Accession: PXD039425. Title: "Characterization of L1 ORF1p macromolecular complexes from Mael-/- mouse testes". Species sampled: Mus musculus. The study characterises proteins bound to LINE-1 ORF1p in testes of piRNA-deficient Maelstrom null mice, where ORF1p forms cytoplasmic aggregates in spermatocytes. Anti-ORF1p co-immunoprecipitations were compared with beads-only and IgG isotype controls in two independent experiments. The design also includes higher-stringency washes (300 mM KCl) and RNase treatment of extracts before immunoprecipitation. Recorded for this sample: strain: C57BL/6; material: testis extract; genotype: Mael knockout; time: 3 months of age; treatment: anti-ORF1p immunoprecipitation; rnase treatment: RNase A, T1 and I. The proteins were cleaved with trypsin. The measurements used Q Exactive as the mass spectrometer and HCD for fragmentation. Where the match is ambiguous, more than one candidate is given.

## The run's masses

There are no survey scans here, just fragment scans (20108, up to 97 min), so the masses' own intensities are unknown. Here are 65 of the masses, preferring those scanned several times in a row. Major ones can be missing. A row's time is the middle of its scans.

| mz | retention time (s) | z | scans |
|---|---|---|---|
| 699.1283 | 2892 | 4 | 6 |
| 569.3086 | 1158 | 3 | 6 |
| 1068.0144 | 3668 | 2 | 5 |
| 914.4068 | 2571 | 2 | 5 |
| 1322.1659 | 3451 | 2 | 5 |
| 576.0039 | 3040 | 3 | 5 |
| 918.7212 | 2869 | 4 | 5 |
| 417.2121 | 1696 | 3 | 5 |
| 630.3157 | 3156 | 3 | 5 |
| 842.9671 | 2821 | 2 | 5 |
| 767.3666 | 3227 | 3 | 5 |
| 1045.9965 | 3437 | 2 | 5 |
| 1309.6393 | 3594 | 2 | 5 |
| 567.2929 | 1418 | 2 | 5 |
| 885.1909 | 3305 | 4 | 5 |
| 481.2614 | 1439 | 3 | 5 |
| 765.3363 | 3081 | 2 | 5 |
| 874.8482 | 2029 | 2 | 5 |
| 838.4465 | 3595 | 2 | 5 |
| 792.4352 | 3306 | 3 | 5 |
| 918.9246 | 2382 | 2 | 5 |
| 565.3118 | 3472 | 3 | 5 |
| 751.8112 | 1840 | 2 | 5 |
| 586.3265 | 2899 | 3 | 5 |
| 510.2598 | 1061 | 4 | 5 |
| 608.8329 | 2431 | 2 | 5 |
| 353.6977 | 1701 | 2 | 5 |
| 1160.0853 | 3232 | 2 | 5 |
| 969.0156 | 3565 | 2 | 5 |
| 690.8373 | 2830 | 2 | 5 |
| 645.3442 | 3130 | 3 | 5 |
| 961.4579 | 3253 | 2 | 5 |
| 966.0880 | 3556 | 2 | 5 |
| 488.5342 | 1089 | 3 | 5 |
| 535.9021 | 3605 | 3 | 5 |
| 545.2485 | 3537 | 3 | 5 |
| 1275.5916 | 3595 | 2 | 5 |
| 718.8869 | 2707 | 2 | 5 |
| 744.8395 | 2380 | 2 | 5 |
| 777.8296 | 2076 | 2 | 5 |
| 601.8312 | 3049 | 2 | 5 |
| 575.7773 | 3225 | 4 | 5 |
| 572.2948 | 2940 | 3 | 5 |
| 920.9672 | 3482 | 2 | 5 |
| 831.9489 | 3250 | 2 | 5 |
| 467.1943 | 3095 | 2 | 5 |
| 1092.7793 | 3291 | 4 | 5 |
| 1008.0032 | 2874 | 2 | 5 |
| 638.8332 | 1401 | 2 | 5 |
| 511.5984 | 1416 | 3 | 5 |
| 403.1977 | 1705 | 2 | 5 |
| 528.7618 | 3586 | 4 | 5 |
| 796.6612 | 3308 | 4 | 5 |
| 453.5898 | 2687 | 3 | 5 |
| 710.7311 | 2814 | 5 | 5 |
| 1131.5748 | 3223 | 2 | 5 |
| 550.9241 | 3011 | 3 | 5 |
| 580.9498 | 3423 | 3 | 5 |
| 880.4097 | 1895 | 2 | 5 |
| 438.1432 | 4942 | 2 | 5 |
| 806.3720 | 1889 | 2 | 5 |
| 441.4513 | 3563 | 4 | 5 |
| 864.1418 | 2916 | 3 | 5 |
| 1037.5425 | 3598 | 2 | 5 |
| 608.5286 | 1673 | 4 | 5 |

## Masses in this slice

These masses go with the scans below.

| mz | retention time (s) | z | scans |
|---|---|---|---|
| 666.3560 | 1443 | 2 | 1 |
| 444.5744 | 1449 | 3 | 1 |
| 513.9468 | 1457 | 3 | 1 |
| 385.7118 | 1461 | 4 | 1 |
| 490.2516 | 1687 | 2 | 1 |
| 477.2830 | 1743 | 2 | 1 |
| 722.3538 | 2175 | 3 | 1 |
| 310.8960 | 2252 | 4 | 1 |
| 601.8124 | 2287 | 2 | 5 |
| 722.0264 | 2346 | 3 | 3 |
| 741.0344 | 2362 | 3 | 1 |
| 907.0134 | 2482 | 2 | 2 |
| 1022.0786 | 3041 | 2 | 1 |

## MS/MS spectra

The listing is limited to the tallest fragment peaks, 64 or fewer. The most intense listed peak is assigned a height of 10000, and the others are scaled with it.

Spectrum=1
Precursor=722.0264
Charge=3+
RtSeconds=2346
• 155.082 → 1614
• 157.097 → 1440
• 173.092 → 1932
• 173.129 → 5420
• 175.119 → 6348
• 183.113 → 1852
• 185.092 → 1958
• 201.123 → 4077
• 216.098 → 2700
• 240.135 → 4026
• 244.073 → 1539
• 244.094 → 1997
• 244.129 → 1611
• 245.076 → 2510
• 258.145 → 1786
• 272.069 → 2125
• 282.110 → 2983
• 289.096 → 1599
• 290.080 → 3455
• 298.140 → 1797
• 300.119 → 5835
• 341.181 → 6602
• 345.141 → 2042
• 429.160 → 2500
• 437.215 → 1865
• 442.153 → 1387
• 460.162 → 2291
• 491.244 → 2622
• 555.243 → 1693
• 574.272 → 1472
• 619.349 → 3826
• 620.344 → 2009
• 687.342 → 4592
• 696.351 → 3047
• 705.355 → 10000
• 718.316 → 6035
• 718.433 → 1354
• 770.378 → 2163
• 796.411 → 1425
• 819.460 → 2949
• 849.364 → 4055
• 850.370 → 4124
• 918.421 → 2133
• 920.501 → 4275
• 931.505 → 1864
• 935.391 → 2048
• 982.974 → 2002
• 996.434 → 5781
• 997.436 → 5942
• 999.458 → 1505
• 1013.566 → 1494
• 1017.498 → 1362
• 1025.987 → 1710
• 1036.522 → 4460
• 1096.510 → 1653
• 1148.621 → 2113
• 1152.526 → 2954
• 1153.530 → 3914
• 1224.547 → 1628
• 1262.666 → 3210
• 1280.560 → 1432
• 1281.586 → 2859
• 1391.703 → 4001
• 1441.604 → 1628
Likeliest peptide: ISGAEDSIENIDTTVKENTK (99%)
Peak identities: 173.092: y3-NH3^2, 173.129: a2, 183.113: b2-H2O, 201.123: b2, 216.098: int. SGA, 240.135: b3-H2O, 258.145: b3, 345.141: int. ENT, 491.244: y4, 555.243: b6-H2O, 619.349: y5, 687.342: y12-H2O^2, 696.351: y12^2, 796.411: y14^2, 819.460: y7, 920.501: y8, 1017.498: y19-NH3^2, 1025.987: y19^2, 1148.621: y10, 1262.666: y11, 1391.703: y12

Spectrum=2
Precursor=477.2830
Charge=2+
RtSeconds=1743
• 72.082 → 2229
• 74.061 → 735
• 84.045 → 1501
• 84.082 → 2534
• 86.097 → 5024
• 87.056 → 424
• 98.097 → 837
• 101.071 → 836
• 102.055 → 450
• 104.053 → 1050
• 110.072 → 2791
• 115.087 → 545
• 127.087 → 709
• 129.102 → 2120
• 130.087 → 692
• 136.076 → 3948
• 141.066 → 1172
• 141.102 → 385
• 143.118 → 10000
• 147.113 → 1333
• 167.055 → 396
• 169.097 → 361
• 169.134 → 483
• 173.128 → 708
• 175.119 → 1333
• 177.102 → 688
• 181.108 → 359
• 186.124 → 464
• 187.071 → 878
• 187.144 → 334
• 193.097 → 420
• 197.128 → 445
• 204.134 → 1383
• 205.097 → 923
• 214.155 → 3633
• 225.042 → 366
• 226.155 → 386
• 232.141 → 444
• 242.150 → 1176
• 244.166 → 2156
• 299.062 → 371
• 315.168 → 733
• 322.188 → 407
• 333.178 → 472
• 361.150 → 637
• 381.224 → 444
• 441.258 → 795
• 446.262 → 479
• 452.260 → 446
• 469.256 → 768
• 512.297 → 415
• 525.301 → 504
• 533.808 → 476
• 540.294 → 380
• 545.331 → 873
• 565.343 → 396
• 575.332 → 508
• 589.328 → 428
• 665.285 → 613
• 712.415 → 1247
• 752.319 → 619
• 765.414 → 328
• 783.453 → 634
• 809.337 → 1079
Likeliest peptide: [+57.0215]-LAFIAHPK (85%)
Peak identities: 84.082: Imm-K-NH3, 86.097: Imm-L/I, 110.072: Imm-H, 129.102: y1-H2O, 130.087: y1-NH3, 143.118: a1, 147.113: y1, 214.155: a2, 226.155: y2-H2O, 242.150: b2, 244.166: y2, 322.188: int. IAH, 381.224: y3, 452.260: y4, 469.256: int. FIAH, 565.343: y5, 712.415: y6, 783.453: y7

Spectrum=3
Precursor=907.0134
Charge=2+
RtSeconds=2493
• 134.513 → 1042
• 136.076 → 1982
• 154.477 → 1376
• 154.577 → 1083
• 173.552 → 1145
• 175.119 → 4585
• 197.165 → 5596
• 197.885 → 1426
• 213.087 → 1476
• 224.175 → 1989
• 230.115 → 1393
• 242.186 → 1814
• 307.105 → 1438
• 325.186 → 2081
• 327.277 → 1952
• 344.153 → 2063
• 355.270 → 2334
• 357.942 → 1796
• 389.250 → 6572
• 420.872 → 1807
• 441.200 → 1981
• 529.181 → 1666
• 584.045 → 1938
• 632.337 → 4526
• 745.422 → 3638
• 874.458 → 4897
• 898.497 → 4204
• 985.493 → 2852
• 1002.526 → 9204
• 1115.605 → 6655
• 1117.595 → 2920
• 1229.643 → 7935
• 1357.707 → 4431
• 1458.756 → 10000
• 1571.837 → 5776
Likeliest peptide: KILTQNIQEIQDTIR (99%)
Peak identities: 175.119: y1, 224.175: b2-H2O, 230.115: int. TQ, 242.186: b2, 327.277: a3, 355.270: b3, 389.250: y3, 632.337: y5, 745.422: y6, 874.458: y7, 898.497: precursor-NH3^2, 985.493: y8-NH3, 1002.526: y8, 1115.605: y9, 1229.643: y10, 1357.707: y11, 1458.756: y12, 1571.837: y13

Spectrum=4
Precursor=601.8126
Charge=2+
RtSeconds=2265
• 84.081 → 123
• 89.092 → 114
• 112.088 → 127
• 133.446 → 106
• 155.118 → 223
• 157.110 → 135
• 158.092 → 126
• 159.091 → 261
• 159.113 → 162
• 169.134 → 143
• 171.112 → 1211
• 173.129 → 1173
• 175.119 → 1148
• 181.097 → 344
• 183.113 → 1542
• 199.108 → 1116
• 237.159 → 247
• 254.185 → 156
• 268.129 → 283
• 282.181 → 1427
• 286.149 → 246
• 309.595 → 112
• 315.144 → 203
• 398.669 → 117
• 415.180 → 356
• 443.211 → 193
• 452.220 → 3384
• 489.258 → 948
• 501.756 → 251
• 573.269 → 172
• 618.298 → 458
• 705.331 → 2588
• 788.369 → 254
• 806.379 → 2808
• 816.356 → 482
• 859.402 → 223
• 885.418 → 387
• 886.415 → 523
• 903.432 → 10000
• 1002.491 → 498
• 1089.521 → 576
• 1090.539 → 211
Likeliest peptide: LSVPTSEWQR (99%)
Peak identities: 112.088: Imm-R-NH3, 157.110: y1-H2O, 158.092: y1-NH3, 159.091: Imm-W, 171.112: int. PT-CO, 173.129: a2, 175.119: y1, 181.097: int. PT-H2O, 183.113: b2-H2O, 199.108: int. PT, 282.181: b3-H2O, 286.149: y2-NH3, 315.144: int. WQ, 415.180: int. PTSE, 443.211: y7-H2O^2, 452.220: y7^2, 489.258: y3, 501.756: y8^2, 618.298: y4, 705.331: y5, 788.369: y6-H2O, 806.379: y6, 885.418: y7-H2O, 886.415: y7-NH3, 903.432: y7, 1002.491: y8, 1089.521: y9

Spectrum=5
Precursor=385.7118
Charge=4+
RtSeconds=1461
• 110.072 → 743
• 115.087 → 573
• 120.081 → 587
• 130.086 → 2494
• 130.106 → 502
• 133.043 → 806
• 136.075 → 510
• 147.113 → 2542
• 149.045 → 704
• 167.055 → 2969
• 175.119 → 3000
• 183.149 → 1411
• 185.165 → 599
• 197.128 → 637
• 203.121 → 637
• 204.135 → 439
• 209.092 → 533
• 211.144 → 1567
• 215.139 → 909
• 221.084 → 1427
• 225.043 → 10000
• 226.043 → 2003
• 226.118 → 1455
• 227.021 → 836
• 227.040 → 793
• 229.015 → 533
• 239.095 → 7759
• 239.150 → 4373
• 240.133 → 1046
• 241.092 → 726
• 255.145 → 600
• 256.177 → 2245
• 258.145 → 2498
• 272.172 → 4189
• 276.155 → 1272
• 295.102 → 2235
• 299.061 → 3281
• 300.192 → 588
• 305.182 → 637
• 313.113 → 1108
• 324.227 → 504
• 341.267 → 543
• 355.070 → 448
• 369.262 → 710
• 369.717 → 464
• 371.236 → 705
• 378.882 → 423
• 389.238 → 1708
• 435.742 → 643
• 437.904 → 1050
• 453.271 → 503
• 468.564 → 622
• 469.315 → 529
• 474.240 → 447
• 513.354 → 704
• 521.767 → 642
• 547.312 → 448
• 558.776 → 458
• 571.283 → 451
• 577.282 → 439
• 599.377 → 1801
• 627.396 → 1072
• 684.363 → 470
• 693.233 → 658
Likeliest peptide: VRIEGDNENKLPR (99%)
Peak identities: 120.081: b2-NH3^2, 175.119: y1, 239.150: b2-NH3, 255.145: y2-NH3, 256.177: b2, 272.172: y2, 341.267: a3, 369.262: b3, 369.717: y6-H2O^2, 435.742: y7^2, 513.354: y4, 521.767: y9^2, 577.282: y10-H2O^2, 627.396: y5

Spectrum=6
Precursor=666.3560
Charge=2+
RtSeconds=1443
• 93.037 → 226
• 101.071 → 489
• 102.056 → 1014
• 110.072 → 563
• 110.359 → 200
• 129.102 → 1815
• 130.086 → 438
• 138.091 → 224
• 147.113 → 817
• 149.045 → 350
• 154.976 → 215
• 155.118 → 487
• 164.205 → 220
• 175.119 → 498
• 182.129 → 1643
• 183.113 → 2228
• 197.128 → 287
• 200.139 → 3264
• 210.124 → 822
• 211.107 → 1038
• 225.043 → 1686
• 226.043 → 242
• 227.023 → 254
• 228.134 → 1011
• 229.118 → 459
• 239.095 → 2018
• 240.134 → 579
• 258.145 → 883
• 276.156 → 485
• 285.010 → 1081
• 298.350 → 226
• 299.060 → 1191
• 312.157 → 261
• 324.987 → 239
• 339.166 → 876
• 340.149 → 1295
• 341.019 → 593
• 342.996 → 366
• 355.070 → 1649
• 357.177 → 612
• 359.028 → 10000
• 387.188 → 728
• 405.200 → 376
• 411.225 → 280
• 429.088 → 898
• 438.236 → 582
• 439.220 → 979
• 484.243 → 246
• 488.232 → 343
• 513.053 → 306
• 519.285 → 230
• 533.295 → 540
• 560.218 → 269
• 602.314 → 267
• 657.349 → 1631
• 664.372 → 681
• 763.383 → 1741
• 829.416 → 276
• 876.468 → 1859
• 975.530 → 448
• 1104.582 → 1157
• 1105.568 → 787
Likeliest peptide: QVEVLTEKEEK (99%)
Peak identities: 101.071: a1, 102.056: Imm-E, 129.102: y1-H2O, 130.086: y1-NH3, 147.113: y1, 200.139: a2, 210.124: b2-H2O, 211.107: b2-NH3, 228.134: b2, 258.145: y2-H2O, 276.156: y2, 339.166: b3-H2O, 340.149: b3-NH3, 357.177: b3, 387.188: y3-H2O, 405.200: y3, 438.236: b4-H2O, 439.220: b4-NH3, 533.295: y4, 657.349: precursor-H2O^2, 763.383: y6, 876.468: y7, 975.530: y8, 1104.582: y9

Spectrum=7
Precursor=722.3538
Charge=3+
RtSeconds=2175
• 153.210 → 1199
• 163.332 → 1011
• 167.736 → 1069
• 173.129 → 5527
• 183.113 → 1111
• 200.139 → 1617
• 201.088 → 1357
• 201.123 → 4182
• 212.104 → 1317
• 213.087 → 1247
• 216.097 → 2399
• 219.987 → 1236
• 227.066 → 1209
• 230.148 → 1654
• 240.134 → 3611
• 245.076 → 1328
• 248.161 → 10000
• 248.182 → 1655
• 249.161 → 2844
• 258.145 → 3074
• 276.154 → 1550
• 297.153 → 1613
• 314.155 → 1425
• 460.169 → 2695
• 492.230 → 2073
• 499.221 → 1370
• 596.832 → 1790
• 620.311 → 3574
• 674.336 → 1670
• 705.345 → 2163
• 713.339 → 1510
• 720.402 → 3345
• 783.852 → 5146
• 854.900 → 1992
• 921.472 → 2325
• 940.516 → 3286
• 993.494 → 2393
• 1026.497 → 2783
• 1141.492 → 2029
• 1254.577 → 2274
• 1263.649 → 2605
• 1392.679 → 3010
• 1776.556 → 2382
Against scan 1, the neutral mass is about 0.98 Da heavier. The peaks in common include scan 1's b2 and b3. Shifted by that mass, divided by the ion's charge: that scan's y4 to 492.230, y11 to 1263.649, y12 to 1392.679, y19^2 to 1026.497.
Likeliest peptide: ISGAEDSIENIDTTVKEN[+0.9840]TK (90%)
Peak identities: 173.129: a2, 183.113: b2-H2O, 201.088: int. AE, 201.123: b2, 216.097: int. SGA, 227.066: int. ED-H2O, 230.148: a3, 240.134: b3-H2O, 245.076: int. ED, 248.161: y2, 258.145: b3, 492.230: y4, 1026.497: y19^2, 1263.649: y11, 1392.679: y12

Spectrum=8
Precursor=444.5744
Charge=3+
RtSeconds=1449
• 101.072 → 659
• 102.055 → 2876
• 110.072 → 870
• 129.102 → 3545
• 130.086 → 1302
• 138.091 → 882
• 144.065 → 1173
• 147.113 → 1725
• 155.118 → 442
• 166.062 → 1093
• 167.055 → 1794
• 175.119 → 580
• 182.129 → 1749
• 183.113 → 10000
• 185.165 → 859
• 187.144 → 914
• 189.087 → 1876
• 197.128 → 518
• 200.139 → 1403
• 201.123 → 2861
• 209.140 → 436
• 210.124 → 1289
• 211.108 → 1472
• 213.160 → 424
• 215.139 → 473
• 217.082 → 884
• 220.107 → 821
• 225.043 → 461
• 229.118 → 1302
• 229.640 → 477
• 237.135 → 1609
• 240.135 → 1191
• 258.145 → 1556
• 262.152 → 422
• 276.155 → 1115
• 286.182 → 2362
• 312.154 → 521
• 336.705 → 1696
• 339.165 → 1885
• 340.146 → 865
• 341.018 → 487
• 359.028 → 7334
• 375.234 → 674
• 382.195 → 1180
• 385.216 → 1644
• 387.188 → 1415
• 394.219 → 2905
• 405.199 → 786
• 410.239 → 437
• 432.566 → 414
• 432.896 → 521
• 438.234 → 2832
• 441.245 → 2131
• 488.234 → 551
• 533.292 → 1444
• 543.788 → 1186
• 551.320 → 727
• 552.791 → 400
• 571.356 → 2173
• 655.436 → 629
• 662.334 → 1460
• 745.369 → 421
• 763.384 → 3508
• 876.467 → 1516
Same neutral mass as scan 6, in a different charge state and at about the same time. Shared peaks include that scan's y1, y2, y3, y4, y6 and y7.
Likeliest peptide: QVEVLTEKEEK (99%)
Peak identities: 101.072: a1, 102.055: Imm-E, 129.102: y1-H2O, 130.086: y1-NH3, 147.113: y1, 200.139: a2, 210.124: b2-H2O, 211.108: b2-NH3, 258.145: y2-H2O, 276.155: y2, 339.165: b3-H2O, 382.195: y6^2, 387.188: y3-H2O, 405.199: y3, 438.234: b4-H2O, 488.234: int. TEKE, 533.292: y4, 543.788: y9-H2O^2, 551.320: b5-H2O, 552.791: y9^2, 662.334: y5, 745.369: y6-H2O, 763.384: y6, 876.467: y7

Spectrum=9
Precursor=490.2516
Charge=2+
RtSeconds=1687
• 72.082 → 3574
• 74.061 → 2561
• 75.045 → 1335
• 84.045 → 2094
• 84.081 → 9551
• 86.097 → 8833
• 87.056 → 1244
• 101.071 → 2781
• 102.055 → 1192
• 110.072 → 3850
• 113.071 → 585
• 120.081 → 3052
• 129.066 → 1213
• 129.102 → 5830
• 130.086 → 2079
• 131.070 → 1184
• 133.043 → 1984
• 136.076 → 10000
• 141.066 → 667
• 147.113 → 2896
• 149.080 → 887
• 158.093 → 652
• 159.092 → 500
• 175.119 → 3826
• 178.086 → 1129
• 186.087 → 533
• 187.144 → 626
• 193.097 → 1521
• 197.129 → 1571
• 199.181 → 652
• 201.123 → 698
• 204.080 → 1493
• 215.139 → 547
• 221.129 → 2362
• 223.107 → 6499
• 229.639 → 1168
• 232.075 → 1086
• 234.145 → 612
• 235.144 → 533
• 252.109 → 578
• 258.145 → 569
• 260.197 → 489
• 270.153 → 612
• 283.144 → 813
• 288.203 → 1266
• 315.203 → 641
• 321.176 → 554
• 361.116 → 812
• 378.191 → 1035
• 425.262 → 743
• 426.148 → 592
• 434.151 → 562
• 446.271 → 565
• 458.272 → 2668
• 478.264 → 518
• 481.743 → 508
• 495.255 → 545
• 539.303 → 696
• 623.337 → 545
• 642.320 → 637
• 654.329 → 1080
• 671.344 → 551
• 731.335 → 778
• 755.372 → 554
Likeliest peptide: [-17.0265]-QLTDNHIR (99%)
Peak identities: 74.061: Imm-T, 84.045: a1, 86.097: Imm-L/I, 87.056: Imm-N, 101.071: Imm-Q, 110.072: Imm-H, 158.093: y1-NH3, 175.119: y1, 197.129: a2, 270.153: y4^2, 288.203: y2, 378.191: y6^2, 425.262: y3, 481.743: precursor-NH3^2, 539.303: y4, 654.329: y5, 755.372: y6

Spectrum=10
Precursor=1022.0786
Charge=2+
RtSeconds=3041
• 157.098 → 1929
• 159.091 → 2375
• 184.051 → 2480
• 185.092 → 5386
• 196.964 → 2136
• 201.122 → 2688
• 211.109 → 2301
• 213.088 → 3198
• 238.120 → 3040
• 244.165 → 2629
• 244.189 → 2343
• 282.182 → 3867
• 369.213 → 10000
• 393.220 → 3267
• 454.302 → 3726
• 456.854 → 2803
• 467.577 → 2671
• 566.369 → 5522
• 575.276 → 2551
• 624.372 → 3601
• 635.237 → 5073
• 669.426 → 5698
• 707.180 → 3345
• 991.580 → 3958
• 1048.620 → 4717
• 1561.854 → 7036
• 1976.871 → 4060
Likeliest peptide: SPALLPSTVEGPPGAPLLQAK (90%)
Peak identities: 157.098: a2, 185.092: b2, 201.122: y2-NH3, 238.120: b3-H2O, 282.182: int. PAL, 369.213: b4, 669.426: y6, 991.580: y10, 1048.620: y11, 1561.854: y16

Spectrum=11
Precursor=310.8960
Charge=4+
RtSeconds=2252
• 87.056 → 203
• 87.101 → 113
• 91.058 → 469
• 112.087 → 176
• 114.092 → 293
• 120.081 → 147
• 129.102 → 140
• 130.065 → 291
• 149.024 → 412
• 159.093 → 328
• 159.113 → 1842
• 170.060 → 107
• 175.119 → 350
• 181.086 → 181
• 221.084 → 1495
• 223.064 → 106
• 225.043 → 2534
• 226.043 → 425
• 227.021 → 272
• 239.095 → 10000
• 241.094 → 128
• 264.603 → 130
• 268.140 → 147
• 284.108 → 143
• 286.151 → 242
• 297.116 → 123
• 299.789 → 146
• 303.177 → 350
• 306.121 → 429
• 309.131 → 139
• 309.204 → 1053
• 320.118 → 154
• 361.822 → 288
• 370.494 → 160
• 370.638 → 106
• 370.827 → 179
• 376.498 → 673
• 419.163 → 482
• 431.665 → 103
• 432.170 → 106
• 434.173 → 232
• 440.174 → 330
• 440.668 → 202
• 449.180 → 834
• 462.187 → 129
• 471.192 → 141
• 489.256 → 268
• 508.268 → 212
Likeliest peptide: LSVPTSEWQR with a calcium ion in place of two protons (+37.947 Da) (unlocalised) (40%)
Peak identities: 112.087: Imm-R-NH3, 159.093: Imm-W, 175.119: y1, 286.151: y2-NH3, 303.177: y2, 320.118: y4-NH3^2, 462.187: y7-H2O^2, 471.192: y7^2, 489.256: y3

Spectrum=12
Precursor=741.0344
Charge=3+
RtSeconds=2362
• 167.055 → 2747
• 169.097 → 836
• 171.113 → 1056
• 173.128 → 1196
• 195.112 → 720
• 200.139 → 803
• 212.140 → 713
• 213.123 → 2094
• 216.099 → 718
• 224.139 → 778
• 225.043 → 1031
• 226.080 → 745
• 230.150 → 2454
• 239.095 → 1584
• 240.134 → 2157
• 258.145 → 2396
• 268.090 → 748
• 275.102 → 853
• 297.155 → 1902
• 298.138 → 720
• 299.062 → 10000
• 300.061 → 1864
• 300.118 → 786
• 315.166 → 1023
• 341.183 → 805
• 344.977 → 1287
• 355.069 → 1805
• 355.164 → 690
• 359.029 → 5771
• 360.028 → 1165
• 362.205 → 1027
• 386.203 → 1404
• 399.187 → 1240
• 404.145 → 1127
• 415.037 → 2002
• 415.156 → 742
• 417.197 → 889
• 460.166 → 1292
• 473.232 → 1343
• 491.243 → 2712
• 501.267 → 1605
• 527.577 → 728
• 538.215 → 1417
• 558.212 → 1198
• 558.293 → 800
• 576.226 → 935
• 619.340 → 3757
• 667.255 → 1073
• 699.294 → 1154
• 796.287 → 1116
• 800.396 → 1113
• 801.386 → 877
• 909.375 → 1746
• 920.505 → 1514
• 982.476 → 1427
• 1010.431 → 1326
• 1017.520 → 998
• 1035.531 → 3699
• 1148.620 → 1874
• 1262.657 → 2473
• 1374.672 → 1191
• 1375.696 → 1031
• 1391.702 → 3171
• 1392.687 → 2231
Compared with scan 1, the neutral mass is about 57.02 Da heavier. Shared peaks include scan 1's y4, y5, y8, y10, y11 and y12. Shifted by that mass: scan 1's b2 to 258.145, b3 to 315.166.
Likeliest peptide: [+57.0215]-ISGAEDSIENIDTTVKENTK (90%)
Peak identities: 171.113: b1, 216.099: int. SGA, 230.150: a2, 240.134: b2-H2O, 258.145: b2, 297.155: b3-H2O, 315.166: b3, 362.205: y3, 386.203: b4, 417.197: int. DTTV, 473.232: y4-H2O, 491.243: y4, 619.340: y5, 699.294: b7-H2O, 920.505: y8, 982.476: y18^2, 1017.520: y9-H2O, 1035.531: y9, 1148.620: y10, 1262.657: y11, 1374.672: y12-NH3, 1391.702: y12

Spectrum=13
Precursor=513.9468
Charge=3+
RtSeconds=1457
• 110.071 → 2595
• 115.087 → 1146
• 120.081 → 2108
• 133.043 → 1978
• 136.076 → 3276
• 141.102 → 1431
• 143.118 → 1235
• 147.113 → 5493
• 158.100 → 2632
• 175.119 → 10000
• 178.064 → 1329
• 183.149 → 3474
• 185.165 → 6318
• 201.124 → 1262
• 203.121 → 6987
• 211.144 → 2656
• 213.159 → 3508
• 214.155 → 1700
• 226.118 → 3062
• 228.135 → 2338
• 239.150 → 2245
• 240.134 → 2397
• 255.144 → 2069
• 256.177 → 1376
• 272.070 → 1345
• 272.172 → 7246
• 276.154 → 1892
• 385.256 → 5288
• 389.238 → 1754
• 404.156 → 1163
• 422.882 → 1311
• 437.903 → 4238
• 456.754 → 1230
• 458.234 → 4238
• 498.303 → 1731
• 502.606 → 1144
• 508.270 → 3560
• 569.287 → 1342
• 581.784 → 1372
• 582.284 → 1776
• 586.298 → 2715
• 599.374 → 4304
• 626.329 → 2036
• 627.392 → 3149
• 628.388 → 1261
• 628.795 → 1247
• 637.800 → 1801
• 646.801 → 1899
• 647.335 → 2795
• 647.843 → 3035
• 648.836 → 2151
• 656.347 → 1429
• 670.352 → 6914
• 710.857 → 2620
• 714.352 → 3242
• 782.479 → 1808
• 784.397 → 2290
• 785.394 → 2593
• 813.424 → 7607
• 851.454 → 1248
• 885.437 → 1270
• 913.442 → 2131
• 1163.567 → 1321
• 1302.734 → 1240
Same neutral mass as scan 5, at another charge and at about the same time. Shared peaks include scan 5's b2, y1, y2 and y5.
Likeliest peptide: VRIEGDNENKLPR (99%)
Peak identities: 120.081: b2-NH3^2, 175.119: y1, 239.150: b2-NH3, 255.144: y2-NH3, 256.177: b2, 272.172: y2, 385.256: y3, 498.303: b4, 508.270: precursor-NH3^3, 569.287: b10-H2O^2, 626.329: b11-NH3^2, 627.392: y5, 670.352: b6, 784.397: b7, 885.437: a8, 913.442: b8
Probably co-isolated: VIVQQPGER/2 at m/z 513.29, with 213.159: b2, 458.234: y4, 586.298: y5, 714.352: y6, 813.424: y7

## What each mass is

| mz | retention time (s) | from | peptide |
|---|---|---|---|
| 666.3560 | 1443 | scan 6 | QVEVLTEKEEK |
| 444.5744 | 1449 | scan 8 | QVEVLTEKEEK |
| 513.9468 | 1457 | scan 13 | VRIEGDNENKLPR |
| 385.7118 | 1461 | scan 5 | VRIEGDNENKLPR |
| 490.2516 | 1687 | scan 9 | [-17.0265]-QLTDNHIR |
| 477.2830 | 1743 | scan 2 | [+57.0215]-LAFIAHPK |
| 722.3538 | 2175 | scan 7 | ISGAEDSIENIDTTVKEN[+0.9840]TK |
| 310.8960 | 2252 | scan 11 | LSVPTSEWQR + a calcium ion in place of two protons (+37.947 Da) (site open) (only a guess) |
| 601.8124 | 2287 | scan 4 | LSVPTSEWQR |
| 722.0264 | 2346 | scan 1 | ISGAEDSIENIDTTVKENTK |
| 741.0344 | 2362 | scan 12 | [+57.0215]-ISGAEDSIENIDTTVKENTK |
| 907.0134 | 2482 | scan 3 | KILTQNIQEIQDTIR |
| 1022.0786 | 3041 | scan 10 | SPALLPSTVEGPPGAPLLQAK |